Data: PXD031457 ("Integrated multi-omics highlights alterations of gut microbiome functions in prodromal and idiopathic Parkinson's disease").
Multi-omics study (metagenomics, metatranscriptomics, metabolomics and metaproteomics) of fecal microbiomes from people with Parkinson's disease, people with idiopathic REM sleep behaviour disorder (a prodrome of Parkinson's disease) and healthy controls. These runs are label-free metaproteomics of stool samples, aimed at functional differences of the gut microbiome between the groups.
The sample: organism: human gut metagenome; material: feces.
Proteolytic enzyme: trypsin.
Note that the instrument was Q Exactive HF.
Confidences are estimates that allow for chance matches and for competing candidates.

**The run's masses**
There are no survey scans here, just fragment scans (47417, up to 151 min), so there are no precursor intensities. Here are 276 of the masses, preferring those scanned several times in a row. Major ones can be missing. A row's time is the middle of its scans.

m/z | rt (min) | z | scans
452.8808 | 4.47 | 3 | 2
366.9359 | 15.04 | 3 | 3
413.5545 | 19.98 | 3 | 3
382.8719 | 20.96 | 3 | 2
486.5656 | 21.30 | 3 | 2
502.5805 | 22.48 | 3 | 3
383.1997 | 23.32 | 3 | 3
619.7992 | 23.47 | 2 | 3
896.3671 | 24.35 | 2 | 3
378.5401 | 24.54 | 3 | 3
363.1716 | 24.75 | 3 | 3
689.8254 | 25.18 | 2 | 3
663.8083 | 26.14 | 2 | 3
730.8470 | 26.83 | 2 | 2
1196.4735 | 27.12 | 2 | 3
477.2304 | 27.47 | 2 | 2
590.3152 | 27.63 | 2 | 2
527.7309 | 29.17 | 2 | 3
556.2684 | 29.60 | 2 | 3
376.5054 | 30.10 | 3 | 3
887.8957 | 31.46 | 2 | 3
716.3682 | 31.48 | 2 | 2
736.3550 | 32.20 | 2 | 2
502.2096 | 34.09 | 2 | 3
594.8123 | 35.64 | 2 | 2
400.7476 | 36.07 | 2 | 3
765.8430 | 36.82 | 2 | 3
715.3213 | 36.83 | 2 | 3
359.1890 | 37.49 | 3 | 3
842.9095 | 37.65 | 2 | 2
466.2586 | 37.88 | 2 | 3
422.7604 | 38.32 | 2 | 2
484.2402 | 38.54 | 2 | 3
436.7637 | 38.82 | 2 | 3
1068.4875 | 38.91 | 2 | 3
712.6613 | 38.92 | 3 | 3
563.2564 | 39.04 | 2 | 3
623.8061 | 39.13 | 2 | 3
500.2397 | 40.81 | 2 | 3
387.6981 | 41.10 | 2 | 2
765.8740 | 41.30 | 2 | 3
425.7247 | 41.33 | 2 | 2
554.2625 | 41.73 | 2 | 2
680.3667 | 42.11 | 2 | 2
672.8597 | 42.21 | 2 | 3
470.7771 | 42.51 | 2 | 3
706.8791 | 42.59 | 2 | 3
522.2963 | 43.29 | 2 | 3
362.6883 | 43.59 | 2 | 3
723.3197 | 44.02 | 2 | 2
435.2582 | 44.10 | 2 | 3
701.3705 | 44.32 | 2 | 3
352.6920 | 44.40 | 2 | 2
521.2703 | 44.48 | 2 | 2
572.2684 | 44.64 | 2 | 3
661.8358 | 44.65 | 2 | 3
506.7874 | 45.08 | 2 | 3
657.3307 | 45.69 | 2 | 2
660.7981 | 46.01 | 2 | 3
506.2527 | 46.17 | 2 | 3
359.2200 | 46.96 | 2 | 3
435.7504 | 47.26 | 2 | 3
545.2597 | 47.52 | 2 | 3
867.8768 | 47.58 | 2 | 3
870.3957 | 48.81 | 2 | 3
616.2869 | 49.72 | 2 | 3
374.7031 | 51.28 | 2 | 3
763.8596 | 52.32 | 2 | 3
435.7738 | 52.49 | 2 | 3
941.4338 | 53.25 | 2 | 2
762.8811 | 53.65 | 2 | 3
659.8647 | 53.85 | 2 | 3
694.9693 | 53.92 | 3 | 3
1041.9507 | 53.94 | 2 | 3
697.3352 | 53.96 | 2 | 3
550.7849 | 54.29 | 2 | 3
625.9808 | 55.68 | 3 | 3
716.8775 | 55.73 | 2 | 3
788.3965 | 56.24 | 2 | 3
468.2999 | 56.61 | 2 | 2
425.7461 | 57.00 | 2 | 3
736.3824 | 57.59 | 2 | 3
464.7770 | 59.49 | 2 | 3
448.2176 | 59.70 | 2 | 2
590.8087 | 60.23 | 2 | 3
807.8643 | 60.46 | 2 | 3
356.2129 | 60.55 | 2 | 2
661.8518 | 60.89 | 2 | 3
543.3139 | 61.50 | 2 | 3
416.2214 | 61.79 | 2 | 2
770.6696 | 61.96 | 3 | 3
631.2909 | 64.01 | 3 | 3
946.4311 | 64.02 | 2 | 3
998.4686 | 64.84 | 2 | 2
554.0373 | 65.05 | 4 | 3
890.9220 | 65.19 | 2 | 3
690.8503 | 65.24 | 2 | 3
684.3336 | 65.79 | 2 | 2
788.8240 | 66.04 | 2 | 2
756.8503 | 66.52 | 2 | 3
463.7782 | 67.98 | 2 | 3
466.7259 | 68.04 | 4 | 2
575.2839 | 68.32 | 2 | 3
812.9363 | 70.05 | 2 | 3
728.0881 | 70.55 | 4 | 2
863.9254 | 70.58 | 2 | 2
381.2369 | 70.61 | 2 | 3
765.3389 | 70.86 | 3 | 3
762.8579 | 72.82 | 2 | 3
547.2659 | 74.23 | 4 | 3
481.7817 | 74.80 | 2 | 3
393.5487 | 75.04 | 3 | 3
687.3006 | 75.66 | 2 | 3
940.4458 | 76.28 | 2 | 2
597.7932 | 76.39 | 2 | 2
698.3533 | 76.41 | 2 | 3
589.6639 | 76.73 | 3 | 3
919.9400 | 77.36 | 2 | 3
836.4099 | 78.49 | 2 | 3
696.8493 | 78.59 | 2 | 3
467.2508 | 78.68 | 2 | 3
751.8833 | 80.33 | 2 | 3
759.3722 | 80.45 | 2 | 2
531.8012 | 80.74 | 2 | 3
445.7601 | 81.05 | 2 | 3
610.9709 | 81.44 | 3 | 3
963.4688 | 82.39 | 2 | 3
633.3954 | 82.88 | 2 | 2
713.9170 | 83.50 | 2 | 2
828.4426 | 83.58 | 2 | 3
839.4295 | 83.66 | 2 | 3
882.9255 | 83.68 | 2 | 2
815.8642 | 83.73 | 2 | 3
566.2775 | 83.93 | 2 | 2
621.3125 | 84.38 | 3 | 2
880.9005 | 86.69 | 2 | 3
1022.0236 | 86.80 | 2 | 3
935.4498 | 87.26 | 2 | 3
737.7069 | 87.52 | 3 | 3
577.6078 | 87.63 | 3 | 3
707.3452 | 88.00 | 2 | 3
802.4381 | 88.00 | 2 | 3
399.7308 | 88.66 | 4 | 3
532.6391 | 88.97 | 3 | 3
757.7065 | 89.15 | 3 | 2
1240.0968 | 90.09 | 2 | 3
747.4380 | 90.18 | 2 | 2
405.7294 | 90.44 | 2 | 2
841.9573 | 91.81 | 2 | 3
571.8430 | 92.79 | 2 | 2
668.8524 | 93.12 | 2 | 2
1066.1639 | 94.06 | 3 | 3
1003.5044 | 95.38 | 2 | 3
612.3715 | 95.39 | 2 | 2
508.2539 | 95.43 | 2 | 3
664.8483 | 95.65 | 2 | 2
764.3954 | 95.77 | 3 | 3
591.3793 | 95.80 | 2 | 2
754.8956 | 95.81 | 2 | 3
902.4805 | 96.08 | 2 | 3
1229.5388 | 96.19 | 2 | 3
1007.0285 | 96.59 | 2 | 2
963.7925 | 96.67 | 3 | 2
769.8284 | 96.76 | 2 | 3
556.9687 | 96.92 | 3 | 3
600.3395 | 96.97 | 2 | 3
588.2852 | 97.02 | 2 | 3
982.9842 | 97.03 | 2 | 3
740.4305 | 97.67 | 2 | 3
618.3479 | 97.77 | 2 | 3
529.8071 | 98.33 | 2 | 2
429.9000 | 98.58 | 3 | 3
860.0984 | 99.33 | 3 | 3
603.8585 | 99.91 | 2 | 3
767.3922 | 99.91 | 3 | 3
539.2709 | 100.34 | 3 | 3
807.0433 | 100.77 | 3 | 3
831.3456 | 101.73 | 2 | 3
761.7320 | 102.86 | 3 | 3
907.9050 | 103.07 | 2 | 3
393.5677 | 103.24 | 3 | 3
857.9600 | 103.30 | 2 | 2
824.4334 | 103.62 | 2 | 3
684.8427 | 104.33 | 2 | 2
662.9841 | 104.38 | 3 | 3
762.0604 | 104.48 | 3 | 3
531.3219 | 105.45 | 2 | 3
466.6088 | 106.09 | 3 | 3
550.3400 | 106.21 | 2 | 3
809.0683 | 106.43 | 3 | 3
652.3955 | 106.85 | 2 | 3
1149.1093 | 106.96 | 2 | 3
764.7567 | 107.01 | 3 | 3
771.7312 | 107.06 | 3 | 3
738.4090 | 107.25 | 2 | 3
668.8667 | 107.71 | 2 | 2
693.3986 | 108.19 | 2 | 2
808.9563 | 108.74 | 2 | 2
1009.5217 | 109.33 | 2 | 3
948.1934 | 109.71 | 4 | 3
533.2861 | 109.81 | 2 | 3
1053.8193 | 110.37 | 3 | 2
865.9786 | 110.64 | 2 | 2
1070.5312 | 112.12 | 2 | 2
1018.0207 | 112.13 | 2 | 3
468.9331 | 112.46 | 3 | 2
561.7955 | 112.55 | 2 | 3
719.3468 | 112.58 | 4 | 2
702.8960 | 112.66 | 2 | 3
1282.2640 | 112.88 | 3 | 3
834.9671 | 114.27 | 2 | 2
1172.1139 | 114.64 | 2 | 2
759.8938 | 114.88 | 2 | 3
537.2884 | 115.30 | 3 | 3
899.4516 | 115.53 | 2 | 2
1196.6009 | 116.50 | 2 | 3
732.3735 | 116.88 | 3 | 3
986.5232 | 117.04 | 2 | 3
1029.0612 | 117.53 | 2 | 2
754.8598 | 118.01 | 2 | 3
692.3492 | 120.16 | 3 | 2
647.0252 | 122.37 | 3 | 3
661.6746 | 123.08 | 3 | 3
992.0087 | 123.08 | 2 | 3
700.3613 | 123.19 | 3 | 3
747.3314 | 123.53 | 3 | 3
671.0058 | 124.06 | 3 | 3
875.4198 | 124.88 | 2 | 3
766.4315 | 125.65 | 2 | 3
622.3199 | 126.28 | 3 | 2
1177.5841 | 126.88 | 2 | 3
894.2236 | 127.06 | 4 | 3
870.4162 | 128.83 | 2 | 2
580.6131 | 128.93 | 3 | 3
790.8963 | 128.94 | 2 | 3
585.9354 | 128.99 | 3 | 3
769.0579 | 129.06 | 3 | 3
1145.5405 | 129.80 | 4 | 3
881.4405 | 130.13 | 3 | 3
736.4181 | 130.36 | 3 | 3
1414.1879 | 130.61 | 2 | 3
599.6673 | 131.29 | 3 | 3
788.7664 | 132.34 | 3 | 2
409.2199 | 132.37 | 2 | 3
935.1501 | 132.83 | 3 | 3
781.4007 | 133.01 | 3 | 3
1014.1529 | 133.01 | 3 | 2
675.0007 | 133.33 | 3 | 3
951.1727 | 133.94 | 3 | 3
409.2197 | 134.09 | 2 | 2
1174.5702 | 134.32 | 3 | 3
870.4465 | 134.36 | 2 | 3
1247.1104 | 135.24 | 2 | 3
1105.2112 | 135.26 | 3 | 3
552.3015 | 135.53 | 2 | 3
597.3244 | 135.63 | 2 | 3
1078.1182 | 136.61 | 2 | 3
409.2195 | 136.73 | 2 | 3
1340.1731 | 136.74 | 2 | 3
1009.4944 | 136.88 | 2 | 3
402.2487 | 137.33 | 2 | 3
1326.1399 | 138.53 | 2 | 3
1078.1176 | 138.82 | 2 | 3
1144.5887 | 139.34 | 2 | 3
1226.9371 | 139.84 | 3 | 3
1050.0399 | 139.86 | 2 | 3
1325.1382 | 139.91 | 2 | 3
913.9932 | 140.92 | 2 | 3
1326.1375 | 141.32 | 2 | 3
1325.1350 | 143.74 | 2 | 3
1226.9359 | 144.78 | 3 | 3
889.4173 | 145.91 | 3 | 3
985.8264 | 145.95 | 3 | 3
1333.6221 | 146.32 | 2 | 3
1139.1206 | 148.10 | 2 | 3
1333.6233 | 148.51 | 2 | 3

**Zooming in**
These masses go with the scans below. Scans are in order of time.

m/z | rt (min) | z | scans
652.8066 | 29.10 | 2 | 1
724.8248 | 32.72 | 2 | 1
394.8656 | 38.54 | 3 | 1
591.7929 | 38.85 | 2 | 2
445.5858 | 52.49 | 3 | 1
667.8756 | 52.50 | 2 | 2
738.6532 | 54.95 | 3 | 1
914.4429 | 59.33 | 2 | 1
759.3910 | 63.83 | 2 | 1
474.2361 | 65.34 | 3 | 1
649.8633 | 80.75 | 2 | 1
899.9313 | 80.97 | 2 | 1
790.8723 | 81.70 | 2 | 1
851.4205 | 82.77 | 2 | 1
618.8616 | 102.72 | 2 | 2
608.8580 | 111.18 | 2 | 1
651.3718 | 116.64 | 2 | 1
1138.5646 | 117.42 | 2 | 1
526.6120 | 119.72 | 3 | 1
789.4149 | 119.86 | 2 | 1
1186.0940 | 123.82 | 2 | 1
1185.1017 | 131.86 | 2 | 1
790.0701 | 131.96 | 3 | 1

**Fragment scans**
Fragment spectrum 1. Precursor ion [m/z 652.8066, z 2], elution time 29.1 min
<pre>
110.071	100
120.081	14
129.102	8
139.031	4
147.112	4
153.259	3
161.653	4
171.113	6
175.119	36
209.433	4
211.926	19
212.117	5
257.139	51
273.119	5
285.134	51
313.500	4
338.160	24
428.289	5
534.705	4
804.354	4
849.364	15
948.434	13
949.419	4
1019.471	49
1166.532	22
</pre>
Best match: HFAVNSQETDR at M+1 [99%]
Peaks accounted for:
imm. H 110.071
imm. F 120.081
internal AV 171.113
y1 175.119
a2 257.139
y2-NH3 273.119
b2 285.134
b3-H2O 338.160
y7 849.364
y8 948.434
y9 1019.471
y10 1166.532

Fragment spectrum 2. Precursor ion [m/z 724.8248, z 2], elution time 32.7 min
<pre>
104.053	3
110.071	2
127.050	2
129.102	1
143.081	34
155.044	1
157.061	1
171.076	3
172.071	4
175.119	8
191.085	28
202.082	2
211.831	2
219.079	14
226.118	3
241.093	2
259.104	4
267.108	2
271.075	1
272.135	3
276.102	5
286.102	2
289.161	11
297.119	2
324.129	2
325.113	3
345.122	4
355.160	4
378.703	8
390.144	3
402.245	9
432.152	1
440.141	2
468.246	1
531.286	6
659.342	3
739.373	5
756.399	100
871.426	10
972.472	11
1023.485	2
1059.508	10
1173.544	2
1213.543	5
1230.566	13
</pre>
Best match: SMGNSTDPQEINR [99%]
Peaks accounted for:
imm. M 104.053
internal GN 172.071
y1 175.119
a2 191.085
internal NS 202.082
b2 219.079
internal PQ 226.118
internal GNS-H2O 241.093
internal GNS 259.104
y2-NH3 272.135
b3 276.102
y2 289.161
internal PQE 355.160
y6²⁺ 378.703
b4 390.144
y3 402.245
internal PQEI 468.246
y4 531.286
y5 659.342
y6-NH3 739.373
y6 756.399
y7 871.426
y8 972.472
y9 1059.508
y10 1173.544
y11-NH3 1213.543
y11 1230.566

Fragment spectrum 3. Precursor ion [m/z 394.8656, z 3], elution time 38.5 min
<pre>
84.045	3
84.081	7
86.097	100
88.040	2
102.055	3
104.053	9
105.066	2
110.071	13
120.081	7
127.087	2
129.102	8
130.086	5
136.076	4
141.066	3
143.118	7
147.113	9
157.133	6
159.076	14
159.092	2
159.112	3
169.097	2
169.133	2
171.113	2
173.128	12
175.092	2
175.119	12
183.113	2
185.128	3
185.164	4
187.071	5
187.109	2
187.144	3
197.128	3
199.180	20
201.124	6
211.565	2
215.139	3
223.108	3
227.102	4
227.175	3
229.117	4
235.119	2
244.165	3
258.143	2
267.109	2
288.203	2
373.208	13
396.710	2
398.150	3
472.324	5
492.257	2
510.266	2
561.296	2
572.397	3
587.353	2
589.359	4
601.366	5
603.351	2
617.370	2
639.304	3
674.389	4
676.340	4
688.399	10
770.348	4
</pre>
Best match: LIDAMEHPEK [75%]; or LLDAMEHPEK [20%]
The I/L forms fit the peaks equally well.
Peaks accounted for, assuming the first:
imm. E-H2O 84.045
imm. K-NH3 84.081
imm. L/I 86.097
imm. D 88.040
imm. E 102.055
imm. M 104.053
imm. H 110.071
y1-H2O 129.102
y1-NH3 130.086
y1 147.113
internal DA-CO 159.076
internal DA 187.071
y3²⁺ 187.109
a2 199.180
internal ID-CO 201.124
internal PE 227.102
b2 227.175
internal ID 229.117
internal HP 235.119
y2-H2O 258.143
internal EH 267.109
y3 373.208
internal MEH 398.150
y4-H2O 492.257
y4 510.266
y5 639.304
y6 770.348

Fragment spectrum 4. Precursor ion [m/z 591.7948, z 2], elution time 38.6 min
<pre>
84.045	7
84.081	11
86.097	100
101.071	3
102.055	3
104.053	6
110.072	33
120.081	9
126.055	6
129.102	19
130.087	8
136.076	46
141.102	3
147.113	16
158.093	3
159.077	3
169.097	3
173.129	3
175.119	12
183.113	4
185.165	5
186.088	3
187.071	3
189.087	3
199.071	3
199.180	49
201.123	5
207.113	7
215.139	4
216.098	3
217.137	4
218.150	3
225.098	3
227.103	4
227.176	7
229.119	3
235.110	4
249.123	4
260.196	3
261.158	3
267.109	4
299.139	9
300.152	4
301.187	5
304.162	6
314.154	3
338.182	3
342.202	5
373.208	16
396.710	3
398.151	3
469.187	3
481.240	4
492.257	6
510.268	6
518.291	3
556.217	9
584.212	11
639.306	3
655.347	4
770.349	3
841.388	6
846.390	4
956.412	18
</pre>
Best match: LIDAMEHPEK [75%]; or LLDAMEHPEK [20%]
The I/L forms fit the peaks equally well.
Peaks accounted for, assuming the first:
imm. E-H2O 84.045
imm. K-NH3 84.081
imm. L/I 86.097
imm. E 102.055
imm. M 104.053
imm. H 110.072
y1-H2O 129.102
y1-NH3 130.087
y1 147.113
internal DA-CO 159.077
internal DA 187.071
a2 199.180
internal ID-CO 201.123
internal PE 227.103
b2 227.176
internal ID 229.119
internal EH 267.109
b3 342.202
y3 373.208
internal MEH 398.151
internal AMEH 469.187
y4-H2O 492.257
y4 510.268
y5 639.306
y6 770.349
y7 841.388
y8 956.412

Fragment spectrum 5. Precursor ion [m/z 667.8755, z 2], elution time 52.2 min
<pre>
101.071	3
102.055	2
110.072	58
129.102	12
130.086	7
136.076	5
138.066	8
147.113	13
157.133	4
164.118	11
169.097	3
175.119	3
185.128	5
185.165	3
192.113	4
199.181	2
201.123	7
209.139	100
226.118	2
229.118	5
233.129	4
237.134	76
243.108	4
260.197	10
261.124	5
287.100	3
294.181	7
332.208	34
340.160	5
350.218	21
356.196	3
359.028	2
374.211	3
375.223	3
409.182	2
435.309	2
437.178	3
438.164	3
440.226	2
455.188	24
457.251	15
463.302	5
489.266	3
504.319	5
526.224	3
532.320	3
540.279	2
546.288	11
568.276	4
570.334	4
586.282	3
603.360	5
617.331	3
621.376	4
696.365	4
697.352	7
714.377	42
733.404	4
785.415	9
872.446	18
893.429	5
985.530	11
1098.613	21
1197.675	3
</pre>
Best match: HVIISAPAGNDLK [99%]
Peaks accounted for:
imm. H 110.072
y1-H2O 129.102
y1-NH3 130.086
y1 147.113
internal AP 169.097
internal IS 201.123
a2 209.139
internal PAG 226.118
internal DL 229.118
b2 237.134
internal AGN 243.108
y2 260.197
internal GND 287.100
b3-H2O 332.208
internal PAGN 340.160
b3 350.218
y3 375.223
a4 435.309
internal PAGND 455.188
b4 463.302
y4 489.266
b5-H2O 532.320
y5 546.288
b6-H2O 603.360
y6 617.331
b6 621.376
y7-H2O 696.365
y7-NH3 697.352
y7 714.377
y8 785.415
y9 872.446
y10 985.530
y11 1098.613
y12 1197.675

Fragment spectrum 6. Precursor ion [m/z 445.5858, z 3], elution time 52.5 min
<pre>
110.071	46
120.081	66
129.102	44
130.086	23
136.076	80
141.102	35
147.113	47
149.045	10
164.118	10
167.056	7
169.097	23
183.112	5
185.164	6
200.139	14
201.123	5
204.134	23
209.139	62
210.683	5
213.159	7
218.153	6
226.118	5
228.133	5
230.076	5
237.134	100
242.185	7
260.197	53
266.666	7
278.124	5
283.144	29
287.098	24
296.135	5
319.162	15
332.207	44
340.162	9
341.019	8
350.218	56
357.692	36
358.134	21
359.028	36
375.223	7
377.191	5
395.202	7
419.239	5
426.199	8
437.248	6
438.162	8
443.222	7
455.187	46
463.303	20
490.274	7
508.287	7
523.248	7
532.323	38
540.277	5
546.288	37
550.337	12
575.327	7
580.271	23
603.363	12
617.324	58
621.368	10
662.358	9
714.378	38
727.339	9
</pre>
Same neutral mass as scan 5, in a different charge state and at about the same time. Shared peaks include scan 5's b4, b6, y1, y2, y3, y5, y6 and y7.
Best match: HVIISAPAGNDLK [99%]
Peaks accounted for:
imm. H 110.071
y1-H2O 129.102
y1-NH3 130.086
internal AP-CO 141.102
y1 147.113
internal AP 169.097
internal IS-H2O 183.112
internal VI-CO 185.164
internal IS 201.123
a2 209.139
internal VI 213.159
internal PAG 226.118
internal ND 230.076
b2 237.134
y2-H2O 242.185
y2 260.197
b5-H2O²⁺ 266.666
internal GND 287.098
b3-H2O 332.207
internal PAGN 340.162
b3 350.218
y7²⁺ 357.692
internal AGND 358.134
y3 375.223
internal PAGND 455.187
b4 463.303
b5-H2O 532.323
y5 546.288
b5 550.337
b6-H2O 603.363
y6 617.324
b6 621.368
y7 714.378

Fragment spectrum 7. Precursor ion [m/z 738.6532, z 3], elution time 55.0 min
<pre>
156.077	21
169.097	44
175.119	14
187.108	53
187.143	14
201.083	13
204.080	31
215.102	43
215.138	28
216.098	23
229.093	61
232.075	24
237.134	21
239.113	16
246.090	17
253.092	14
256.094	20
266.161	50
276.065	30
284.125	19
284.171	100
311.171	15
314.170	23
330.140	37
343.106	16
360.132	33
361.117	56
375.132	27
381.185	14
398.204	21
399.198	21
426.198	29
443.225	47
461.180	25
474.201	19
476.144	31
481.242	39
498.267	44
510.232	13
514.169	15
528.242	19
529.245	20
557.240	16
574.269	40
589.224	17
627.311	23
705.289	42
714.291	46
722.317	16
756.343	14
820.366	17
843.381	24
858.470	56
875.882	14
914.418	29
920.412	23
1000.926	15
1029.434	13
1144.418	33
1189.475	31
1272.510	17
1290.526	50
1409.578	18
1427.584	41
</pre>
Best match: VDC[+57.0215]AELVHTC[+57.0215]DASEVEDHK [99%]
Peaks accounted for:
a2 187.108
b2 215.102
y2-H2O 266.161
y2 284.171
internal AEL 314.170
internal C[+57.0215]AE-H2O 343.106
internal C[+57.0215]AE 361.117
b3 375.132
y3-H2O 381.185
y3 399.198
internal C[+57.0215]AEL 474.201
internal DC[+57.0215]AE 476.144
y4-H2O 510.232
internal HTC[+57.0215]D 514.169
y4 528.242
y5 627.311
y12-H2O²⁺ 705.289
y12²⁺ 714.291
y6 756.343
y14²⁺ 820.366
y7 843.381
y15-H2O²⁺ 875.882
y8 914.418
y16²⁺ 920.412
y9 1029.434
y10 1189.475
y11-H2O 1272.510
y11 1290.526
y12-H2O 1409.578
y12 1427.584

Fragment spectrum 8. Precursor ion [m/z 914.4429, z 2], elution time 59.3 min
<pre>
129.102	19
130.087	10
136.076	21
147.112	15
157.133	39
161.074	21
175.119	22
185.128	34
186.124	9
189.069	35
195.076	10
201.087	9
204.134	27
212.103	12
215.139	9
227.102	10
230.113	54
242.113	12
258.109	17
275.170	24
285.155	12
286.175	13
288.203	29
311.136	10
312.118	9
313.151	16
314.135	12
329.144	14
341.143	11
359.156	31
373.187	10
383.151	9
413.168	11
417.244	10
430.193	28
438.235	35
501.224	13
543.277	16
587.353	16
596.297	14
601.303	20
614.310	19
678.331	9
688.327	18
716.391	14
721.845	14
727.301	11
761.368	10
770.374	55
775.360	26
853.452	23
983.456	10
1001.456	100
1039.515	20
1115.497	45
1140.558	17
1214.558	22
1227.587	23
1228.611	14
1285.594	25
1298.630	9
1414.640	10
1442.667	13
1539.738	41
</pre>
Best match: AITQEAVNPESSYYAGK [99%]
Peaks accounted for:
y1-H2O 129.102
y1-NH3 130.087
imm. Y 136.076
y1 147.112
a2 157.133
b2 185.128
y2-H2O 186.124
internal EA 201.087
y2 204.134
internal NP 212.103
internal IT 215.139
internal PE 227.102
internal TQ 230.113
internal QE 258.109
y3 275.170
internal AVN 285.155
b3 286.175
internal QEA-H2O 311.136
internal PES 314.135
internal QEA 329.144
internal NPE 341.143
internal TQE 359.156
internal TQEA 430.193
y4 438.235
y9²⁺ 501.224
b5 543.277
b6-H2O 596.297
y5 601.303
b6 614.310
y6 688.327
y7 775.360
y9-H2O 983.456
y9 1001.456
y10 1115.497
b11 1140.558
y11 1214.558
b12 1227.587
y12 1285.594
y13 1414.640

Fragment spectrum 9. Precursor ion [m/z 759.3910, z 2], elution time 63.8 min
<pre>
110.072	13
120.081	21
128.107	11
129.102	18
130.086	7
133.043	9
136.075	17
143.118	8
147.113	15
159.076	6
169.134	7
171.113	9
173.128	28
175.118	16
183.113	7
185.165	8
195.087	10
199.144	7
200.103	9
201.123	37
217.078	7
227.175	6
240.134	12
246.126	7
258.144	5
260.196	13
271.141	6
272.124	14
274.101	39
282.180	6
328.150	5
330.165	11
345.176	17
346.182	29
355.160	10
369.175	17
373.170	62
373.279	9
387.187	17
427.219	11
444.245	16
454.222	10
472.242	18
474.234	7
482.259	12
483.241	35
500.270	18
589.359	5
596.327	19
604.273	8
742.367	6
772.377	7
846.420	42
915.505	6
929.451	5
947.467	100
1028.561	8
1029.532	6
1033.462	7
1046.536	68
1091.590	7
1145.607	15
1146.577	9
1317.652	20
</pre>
Best match: VTGDVVTSYIHGGGR [99%]
Peaks accounted for:
imm. H 110.072
imm. Y 136.075
internal TG 159.076
a2 173.128
y1 175.118
b2-H2O 183.113
internal HG 195.087
internal VV 199.144
b2 201.123
b3-H2O 240.134
b3 258.144
internal GDV 272.124
internal TGD 274.101
a4 345.176
y4 346.182
b4-H2O 355.160
b4 373.170
a5 444.245
b5 472.242
y9²⁺ 474.234
y5 483.241
y6 596.327
y7-NH3 742.367
y8 846.420
y9-H2O 929.451
y9 947.467
y10 1046.536
y11 1145.607
y13 1317.652

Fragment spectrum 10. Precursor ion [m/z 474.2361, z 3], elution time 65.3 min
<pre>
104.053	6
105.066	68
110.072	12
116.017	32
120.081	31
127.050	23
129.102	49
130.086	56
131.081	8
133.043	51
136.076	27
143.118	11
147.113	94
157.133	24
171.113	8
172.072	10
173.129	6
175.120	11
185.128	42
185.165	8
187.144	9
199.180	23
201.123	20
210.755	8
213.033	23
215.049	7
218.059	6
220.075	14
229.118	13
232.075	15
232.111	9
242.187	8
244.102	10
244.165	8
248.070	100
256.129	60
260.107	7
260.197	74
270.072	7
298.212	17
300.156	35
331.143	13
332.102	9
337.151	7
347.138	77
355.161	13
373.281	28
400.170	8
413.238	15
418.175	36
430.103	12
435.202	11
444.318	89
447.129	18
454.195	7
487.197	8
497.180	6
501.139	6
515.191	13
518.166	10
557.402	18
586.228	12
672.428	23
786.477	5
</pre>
Best match: SC[+57.0215]VAC[+57.0215]GNDIALIK [99%]
Peaks accounted for:
y1-H2O 129.102
y1-NH3 130.086
imm. C(cam) 133.043
internal VA-CO 143.118
y1 147.113
internal IA-CO 157.133
internal VA 171.113
internal GN 172.072
internal IA 185.128
y3²⁺ 187.144
internal DI-CO 201.123
internal C[+57.0215]G 218.059
a2 220.075
internal DI 229.118
internal AC[+57.0215] 232.075
internal C[+57.0215]V-CO 232.111
y2-H2O 242.187
b2 248.070
internal C[+57.0215]V 260.107
y2 260.197
internal IAL 298.212
internal DIA 300.156
internal C[+57.0215]VA 331.143
internal C[+57.0215]GN 332.102
b3 347.138
y3 373.281
internal DIAL 413.238
b4 418.175
y4 444.318
internal C[+57.0215]GND 447.129
y5 557.402
y6 672.428
y7 786.477

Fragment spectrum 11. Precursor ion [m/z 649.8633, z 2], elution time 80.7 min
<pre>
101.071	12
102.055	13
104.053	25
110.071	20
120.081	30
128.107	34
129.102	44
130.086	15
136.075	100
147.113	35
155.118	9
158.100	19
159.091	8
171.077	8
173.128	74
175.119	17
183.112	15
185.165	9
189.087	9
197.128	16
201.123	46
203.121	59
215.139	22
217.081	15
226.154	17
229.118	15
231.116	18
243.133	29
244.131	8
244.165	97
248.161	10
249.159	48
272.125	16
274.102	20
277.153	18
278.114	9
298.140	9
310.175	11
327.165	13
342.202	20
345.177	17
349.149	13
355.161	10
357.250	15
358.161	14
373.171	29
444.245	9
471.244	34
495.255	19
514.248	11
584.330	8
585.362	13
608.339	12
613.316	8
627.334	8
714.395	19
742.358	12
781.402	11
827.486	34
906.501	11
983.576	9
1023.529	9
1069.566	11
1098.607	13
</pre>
Best match: VTDGVLEVEIPK [99%]
Peaks accounted for:
imm. E 102.055
y1-H2O 129.102
y1-NH3 130.086
y1 147.113
a2 173.128
b2-H2O 183.112
b2 201.123
y2-H2O 226.154
y2 244.165
internal DGV 272.125
internal TDG 274.102
b3-H2O 298.140
internal VLE 342.202
a4 345.177
b4-H2O 355.161
y3 357.250
internal EVE 358.161
b4 373.171
internal LEVE 471.244
y5 585.362
y6 714.395
y7 827.486
y9 983.576
y10 1098.607

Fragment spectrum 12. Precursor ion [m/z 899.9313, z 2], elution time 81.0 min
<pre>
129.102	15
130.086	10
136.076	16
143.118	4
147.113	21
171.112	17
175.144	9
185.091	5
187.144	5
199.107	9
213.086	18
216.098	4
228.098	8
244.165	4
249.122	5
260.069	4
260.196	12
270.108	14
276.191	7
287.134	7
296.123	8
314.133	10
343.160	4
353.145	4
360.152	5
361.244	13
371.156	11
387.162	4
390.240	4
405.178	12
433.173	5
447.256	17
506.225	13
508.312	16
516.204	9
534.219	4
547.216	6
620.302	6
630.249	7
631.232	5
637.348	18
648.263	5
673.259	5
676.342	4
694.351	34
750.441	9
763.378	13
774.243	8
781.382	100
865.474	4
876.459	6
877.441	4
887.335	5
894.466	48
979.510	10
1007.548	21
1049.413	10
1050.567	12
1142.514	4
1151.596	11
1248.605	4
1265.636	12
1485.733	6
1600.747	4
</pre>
Best match: TPDGYNTANDIEFTIK [99%]
Peaks accounted for:
y1-H2O 129.102
y1-NH3 130.086
imm. Y 136.076
y1 147.113
a2 171.112
b2 199.107
y2 260.196
internal PDG 270.108
internal NTA 287.134
b3-H2O 296.123
b3 314.133
a4 343.160
b4-H2O 353.145
y3 361.244
b4 371.156
internal PDGY 433.173
a5 506.225
y4 508.312
b5-H2O 516.204
b5 534.219
internal PDGYN 547.216
b6-H2O 630.249
b6-NH3 631.232
y5 637.348
b6 648.263
y6 750.441
y7 865.474
y8 979.510
b10 1049.413
y10 1151.596
y11-NH3 1248.605
y11 1265.636
y13 1485.733
y14 1600.747

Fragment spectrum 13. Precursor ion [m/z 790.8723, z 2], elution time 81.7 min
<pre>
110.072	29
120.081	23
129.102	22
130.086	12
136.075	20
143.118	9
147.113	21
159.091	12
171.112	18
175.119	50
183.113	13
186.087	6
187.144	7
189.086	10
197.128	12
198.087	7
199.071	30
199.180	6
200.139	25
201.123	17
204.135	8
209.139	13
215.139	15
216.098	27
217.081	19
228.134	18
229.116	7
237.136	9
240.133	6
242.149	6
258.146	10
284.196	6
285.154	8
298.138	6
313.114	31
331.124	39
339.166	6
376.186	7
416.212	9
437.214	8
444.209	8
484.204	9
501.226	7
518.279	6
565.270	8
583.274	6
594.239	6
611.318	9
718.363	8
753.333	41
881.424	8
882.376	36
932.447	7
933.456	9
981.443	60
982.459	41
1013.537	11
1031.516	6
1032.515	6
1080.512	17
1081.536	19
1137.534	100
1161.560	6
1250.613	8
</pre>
Best match: DTNIGVVEGMQFDR [99%]
Peaks accounted for:
imm. F 120.081
internal IG-CO 143.118
internal IG 171.112
y1 175.119
a2 189.086
internal TN-H2O 198.087
b2-H2O 199.071
internal NI-CO 200.139
internal VE-CO 201.123
internal TN 216.098
b2 217.081
internal NI 228.134
internal VE 229.116
internal NIG 285.154
b3-H2O 313.114
b3 331.124
a4 416.212
y3 437.214
b4 444.209
b5-NH3 484.204
b5 501.226
y4 565.270
b6-NH3 583.274
y6 753.333
y7 882.376
y8 981.443
y9 1080.512
y10 1137.534
y11 1250.613

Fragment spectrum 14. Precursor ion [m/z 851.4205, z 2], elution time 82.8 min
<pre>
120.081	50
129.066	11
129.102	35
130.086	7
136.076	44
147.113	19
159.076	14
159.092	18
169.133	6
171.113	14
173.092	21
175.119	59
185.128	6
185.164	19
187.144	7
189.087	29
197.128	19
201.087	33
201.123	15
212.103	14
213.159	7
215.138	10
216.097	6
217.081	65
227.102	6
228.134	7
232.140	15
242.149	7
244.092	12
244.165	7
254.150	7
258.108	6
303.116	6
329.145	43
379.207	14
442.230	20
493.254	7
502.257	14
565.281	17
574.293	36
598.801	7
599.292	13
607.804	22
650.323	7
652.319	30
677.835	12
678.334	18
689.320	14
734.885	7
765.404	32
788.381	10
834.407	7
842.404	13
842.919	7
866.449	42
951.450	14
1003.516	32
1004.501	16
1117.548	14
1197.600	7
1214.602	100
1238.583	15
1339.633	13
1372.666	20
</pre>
Best match: SEIGTPNHTLSWFGR [99%]
Peaks accounted for:
imm. F 120.081
internal GT 159.076
imm. W 159.092
internal IG 171.113
y1 175.119
internal TL-CO 187.144
a2 189.087
internal TL-H2O 197.128
internal LS 201.123
internal PN 212.103
internal TL 215.138
b2 217.081
y2 232.140
y3 379.207
y8-H2O²⁺ 493.254
y8²⁺ 502.257
y4 565.281
y10-H2O²⁺ 598.801
y10-NH3²⁺ 599.292
y10²⁺ 607.804
internal PNHTLS 650.323
y5 652.319
y12-H2O²⁺ 677.835
y12-H2O²⁺ isotope 678.334
y6 765.404
y7 866.449
y8 1003.516
y9 1117.548
y10 1214.602
y12 1372.666

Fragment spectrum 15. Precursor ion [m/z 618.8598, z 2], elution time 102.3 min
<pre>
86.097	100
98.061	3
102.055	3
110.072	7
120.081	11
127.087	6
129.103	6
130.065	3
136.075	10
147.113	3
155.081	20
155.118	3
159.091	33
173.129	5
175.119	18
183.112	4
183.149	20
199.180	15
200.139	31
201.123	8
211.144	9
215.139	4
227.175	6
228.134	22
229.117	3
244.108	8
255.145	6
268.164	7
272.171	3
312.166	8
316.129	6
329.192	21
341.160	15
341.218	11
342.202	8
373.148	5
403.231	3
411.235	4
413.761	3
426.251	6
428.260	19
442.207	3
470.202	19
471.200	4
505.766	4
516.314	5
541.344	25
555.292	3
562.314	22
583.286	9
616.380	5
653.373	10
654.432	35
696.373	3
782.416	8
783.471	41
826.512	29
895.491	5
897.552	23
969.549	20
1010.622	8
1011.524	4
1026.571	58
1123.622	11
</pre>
Best match: LPGWEIIVGPR [99%]
Peaks accounted for:
imm. L/I 86.097
imm. E 102.055
internal PG-CO 127.087
internal PG 155.081
imm. W 159.091
y1 175.119
a2 183.149
b2 211.144
internal GW 244.108
y2-NH3 255.145
b3 268.164
y2 272.171
y3-NH3 312.166
internal WE 316.129
y3 329.192
internal PGW 341.160
internal GWE 373.148
y4-NH3 411.235
y4 428.260
internal PGWE 470.202
y5 541.344
a5 555.292
y10²⁺ 562.314
b5 583.286
y6 654.432
b6 696.373
y7 783.471
y8 969.549
y9 1026.571
y10 1123.622
Another precursor seems to contribute: ILDIEHLLDR [z=2] - b2 227.175, b3 342.202, y3 403.231, y4 516.314, y5 653.373, y6 782.416, y7 895.491

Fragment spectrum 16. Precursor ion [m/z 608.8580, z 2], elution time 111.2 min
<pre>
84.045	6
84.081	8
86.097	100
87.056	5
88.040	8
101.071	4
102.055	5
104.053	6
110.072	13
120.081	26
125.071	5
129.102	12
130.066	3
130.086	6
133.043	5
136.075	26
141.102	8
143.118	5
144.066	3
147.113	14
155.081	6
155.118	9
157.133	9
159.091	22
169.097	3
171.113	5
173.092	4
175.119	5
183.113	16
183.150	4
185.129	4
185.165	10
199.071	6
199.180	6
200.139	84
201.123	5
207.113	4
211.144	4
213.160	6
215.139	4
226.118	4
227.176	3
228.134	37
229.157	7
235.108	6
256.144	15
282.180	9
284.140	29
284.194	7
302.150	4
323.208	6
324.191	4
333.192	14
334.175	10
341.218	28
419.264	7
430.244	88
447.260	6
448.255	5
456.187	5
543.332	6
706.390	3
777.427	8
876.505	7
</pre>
Best match: NLLVAYIPWK [99%]
Peaks accounted for:
imm. K-NH3 84.081
imm. L/I 86.097
a1 87.056
y1-H2O 129.102
y1-NH3 130.086
imm. Y 136.075
internal VA-CO 143.118
y1 147.113
imm. W 159.091
internal VA 171.113
internal IP-CO 183.150
internal LV-CO 185.165
internal LL-CO 199.180
a2 200.139
internal AY-CO 207.113
internal IP 211.144
internal LV 213.160
internal LL 227.176
b2 228.134
internal AY 235.108
internal PW-CO 256.144
internal PW 284.140
b3-H2O 323.208
b3-NH3 324.191
y2 333.192
internal VAY 334.175
b3 341.218
y3 430.244
internal LVAY 447.260
y4 543.332
y5 706.390
y6 777.427
y7 876.505

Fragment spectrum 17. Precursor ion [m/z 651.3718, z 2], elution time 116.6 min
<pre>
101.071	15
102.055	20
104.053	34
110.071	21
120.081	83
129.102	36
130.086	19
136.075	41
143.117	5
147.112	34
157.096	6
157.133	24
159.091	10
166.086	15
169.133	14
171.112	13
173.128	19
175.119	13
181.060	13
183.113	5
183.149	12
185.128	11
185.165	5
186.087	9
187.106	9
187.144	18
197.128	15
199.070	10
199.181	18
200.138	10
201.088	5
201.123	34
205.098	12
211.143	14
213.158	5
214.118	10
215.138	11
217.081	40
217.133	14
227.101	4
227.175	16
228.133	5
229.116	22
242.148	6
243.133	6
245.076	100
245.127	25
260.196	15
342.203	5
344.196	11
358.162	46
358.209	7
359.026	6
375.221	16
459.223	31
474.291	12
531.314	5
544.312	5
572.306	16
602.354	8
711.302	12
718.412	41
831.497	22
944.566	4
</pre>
Best match: DELILPFVDLK [99%]
Peaks accounted for:
imm. E 102.055
imm. F 120.081
y1-H2O 129.102
y1-NH3 130.086
y1 147.112
a2 217.081
b2 245.076
y2 260.196
internal PFV 344.196
b3 358.162
internal LPF 358.209
y3 375.221
internal PFVD 459.223
y4 474.291
internal PFVDL 572.306
y6 718.412
y7 831.497

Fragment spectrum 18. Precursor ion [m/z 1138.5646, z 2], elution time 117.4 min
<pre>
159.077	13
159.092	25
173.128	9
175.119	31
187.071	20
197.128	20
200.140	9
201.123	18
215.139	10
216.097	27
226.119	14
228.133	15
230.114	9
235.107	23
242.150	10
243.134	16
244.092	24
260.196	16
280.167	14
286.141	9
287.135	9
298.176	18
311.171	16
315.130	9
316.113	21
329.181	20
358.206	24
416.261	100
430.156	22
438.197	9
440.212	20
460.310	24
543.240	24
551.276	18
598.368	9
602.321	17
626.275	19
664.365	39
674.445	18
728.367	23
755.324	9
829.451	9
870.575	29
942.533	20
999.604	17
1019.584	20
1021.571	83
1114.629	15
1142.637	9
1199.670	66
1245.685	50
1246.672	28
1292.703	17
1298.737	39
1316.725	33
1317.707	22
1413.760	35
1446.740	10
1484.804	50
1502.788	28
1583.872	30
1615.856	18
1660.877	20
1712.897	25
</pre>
Best match: DAENLTEWAMDEPVTLTVLK at M+1 [99%]
Peaks accounted for:
a2 159.077
imm. W 159.092
b2 187.071
y2 260.196
internal PVT-H2O 280.167
internal PVT 298.176
internal NLT-H2O 311.171
internal AEN 315.130
b3 316.113
internal NLT 329.181
b4 430.156
y4 460.310
b5 543.240
b6-H2O 626.275
y6 674.445
b7-H2O 755.324
y8 870.575
y9 999.604
y10 1114.629
y11 1245.685
y12 1316.725
y13 1502.788

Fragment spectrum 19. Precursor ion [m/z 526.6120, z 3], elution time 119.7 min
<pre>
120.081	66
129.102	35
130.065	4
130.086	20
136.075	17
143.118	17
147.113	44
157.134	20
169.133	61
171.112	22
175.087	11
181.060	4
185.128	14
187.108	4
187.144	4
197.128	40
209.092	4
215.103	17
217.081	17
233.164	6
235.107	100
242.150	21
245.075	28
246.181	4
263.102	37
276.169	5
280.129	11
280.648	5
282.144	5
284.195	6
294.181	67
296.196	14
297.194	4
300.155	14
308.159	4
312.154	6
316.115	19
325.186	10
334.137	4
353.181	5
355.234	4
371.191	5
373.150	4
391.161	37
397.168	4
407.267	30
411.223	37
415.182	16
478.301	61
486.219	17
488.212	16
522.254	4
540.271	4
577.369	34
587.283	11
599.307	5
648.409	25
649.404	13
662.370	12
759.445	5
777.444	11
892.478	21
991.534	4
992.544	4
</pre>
Best match: DFQPVVDEAVALFK [99%]
Peaks accounted for:
imm. F 120.081
y1-H2O 129.102
y1-NH3 130.086
internal AV-CO 143.118
y1 147.113
internal AL-CO 157.134
internal PV-CO 169.133
internal AV 171.112
internal AL 185.128
internal VD-CO 187.108
internal PV 197.128
internal VD 215.103
internal DE-CO 217.081
a2 235.107
internal AVA 242.150
internal DE 245.075
b2 263.102
y2-H2O 276.169
internal EAV-H2O 282.144
internal VAL 284.195
y2 294.181
internal PVV 296.196
internal EAV 300.155
internal DEA 316.115
internal QPV 325.186
internal AVAL 355.234
internal EAVA 371.191
b3-H2O 373.150
b3 391.161
y3 407.267
internal PVVD 411.223
internal VDEA 415.182
y4 478.301
b4 488.212
y5 577.369
b5 587.283
y6 648.409
y7-H2O 759.445
y7 777.444
y8 892.478
y9 991.534
y9 isotope 992.544

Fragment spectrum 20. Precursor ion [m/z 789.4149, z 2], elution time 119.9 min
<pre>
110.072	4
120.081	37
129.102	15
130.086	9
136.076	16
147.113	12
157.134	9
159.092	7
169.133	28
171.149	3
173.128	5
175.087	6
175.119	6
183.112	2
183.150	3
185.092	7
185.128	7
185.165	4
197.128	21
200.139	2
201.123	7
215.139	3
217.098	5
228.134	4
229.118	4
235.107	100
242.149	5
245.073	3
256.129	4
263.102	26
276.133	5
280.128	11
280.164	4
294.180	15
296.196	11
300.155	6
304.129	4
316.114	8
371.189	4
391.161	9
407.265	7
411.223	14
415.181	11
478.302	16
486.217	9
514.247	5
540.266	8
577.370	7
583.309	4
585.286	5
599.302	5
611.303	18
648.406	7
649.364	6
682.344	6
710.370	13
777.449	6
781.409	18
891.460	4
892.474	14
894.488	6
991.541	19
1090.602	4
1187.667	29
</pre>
Same neutral mass as scan 19, at another charge and at about the same time. Shared peaks include that scan's y2, y3, y4, y5, y6, y7, y8 and y9.
Best match: DFQPVVDEAVALFK [99%]
Peaks accounted for:
imm. F 120.081
y1-H2O 129.102
y1-NH3 130.086
y1 147.113
internal AL-CO 157.134
internal PV-CO 169.133
internal AL 185.128
internal PV 197.128
a2 235.107
internal AVA 242.149
b2 263.102
internal FQ 276.133
y2 294.180
internal PVV 296.196
internal EAV 300.155
internal DEA 316.114
internal EAVA 371.189
b3 391.161
y3 407.265
internal PVVD 411.223
internal VDEA 415.181
y4 478.302
internal PVVDE 540.266
y5 577.370
internal PVVDEA 611.303
y6 648.406
y12-H2O²⁺ 649.364
y7 777.449
y8 892.474
y9 991.541
y10 1090.602
y11 1187.667

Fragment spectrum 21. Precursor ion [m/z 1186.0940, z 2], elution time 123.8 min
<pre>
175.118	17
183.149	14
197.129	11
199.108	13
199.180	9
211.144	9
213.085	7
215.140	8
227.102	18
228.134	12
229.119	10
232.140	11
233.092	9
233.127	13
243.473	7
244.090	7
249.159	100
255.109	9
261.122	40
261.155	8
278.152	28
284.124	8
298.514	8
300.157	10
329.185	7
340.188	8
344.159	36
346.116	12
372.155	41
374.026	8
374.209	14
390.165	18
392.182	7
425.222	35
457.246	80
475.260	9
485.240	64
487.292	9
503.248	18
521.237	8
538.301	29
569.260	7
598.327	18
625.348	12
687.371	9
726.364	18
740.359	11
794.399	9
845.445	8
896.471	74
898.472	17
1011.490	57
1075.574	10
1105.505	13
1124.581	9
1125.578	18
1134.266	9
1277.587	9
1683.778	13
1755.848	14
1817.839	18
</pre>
Best match: EPYILATENDVLN[+0.9840]GLGMLFMK at M+2 [90%]
Peaks accounted for:
a2 199.108
b2 227.102
internal GLG 228.134
internal LN[+0.9840] 229.119
internal EN 244.090
y2-NH3 261.122
y2 278.152
b3-H2O 372.155
internal PYI 374.209
b3 390.165
y3 425.222
b4-H2O 485.240
internal PYIL 487.292
b4 503.248
y4 538.301
b5-H2O 598.327
b6 687.371
y6 726.364
y8 896.471
y9 1011.490
y10 1124.581
y10 isotope 1125.578

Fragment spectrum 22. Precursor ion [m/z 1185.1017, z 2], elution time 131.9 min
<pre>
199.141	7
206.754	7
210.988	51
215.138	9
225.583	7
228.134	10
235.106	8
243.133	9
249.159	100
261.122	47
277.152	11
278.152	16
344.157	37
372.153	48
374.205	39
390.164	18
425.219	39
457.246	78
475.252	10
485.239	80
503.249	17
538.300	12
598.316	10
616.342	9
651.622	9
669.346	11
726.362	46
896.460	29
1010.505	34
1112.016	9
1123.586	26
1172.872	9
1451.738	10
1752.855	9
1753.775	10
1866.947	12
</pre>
Best match: EPYILATENDVLNGLGMLFMK at M+1 [99%]
Peaks accounted for:
internal LN 228.134
internal YI-CO 249.159
y2-NH3 261.122
internal YI 277.152
y2 278.152
b3-H2O 372.153
internal PYI 374.205
b3 390.164
y3 425.219
a4 475.252
b4-H2O 485.239
b4 503.249
y4 538.300
b5-H2O 598.316
b5 616.342
y5 669.346
y6 726.362
y8 896.460
y9 1010.505
y10 1123.586
y13 1451.738
y16 1752.855

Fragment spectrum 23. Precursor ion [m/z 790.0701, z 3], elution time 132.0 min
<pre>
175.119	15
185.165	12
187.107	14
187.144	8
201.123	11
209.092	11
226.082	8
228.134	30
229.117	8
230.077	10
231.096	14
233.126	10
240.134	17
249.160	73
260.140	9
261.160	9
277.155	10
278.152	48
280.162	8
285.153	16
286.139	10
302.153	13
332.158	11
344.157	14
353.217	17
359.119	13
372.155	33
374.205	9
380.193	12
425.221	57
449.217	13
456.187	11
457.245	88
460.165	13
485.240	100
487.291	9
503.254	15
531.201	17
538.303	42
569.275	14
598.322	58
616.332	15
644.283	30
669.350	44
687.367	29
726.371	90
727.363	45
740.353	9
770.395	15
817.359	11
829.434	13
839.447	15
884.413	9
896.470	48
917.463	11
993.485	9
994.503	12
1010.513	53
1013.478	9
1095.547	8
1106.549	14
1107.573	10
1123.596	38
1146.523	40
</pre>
Best match: EPYILATENDVLNGLGMLFMK [99%]
Peaks accounted for:
b2-H2O 209.092
internal LN 228.134
internal ND 230.077
internal TE 231.096
internal YI-CO 249.160
y2-H2O 260.140
internal LF 261.160
internal YI 277.155
y2 278.152
internal LNG 285.153
internal LGM 302.153
internal END 359.119
b3-H2O 372.155
internal PYI 374.205
y3 425.221
internal GMLF 449.217
internal TEND 460.165
b4-H2O 485.240
internal PYIL 487.291
b4 503.254
y4 538.303
b5-H2O 598.322
b5 616.332
y5 669.350
b6 687.367
y6 726.371
y7 839.447
y8 896.470
b8 917.463
y9-NH3 993.485
y9 1010.513
b9-H2O 1013.478
y10 1123.596
b10 1146.523

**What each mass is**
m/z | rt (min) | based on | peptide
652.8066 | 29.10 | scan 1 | HFAVNSQETDR at M+1
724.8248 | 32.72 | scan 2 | SMGNSTDPQEINR
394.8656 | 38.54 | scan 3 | LIDAMEHPEK (I or L uncertain)
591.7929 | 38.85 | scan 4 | LIDAMEHPEK (I or L uncertain)
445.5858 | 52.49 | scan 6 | HVIISAPAGNDLK
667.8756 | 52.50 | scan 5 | HVIISAPAGNDLK
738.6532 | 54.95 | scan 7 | VDC[+57.0215]AELVHTC[+57.0215]DASEVEDHK
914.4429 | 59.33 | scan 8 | AITQEAVNPESSYYAGK
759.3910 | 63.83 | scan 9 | VTGDVVTSYIHGGGR
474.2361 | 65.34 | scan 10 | SC[+57.0215]VAC[+57.0215]GNDIALIK
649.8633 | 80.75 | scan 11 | VTDGVLEVEIPK
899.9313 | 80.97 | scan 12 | TPDGYNTANDIEFTIK
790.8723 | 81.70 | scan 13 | DTNIGVVEGMQFDR
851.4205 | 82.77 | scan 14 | SEIGTPNHTLSWFGR
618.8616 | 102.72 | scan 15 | LPGWEIIVGPR
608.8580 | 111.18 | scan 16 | NLLVAYIPWK
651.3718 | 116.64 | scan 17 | DELILPFVDLK
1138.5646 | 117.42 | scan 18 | DAENLTEWAMDEPVTLTVLK at M+1
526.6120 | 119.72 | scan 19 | DFQPVVDEAVALFK
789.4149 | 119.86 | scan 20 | DFQPVVDEAVALFK
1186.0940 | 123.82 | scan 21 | EPYILATENDVLN[+0.9840]GLGMLFMK at M+2
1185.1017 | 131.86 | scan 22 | EPYILATENDVLNGLGMLFMK at M+1
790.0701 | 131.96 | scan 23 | EPYILATENDVLNGLGMLFMK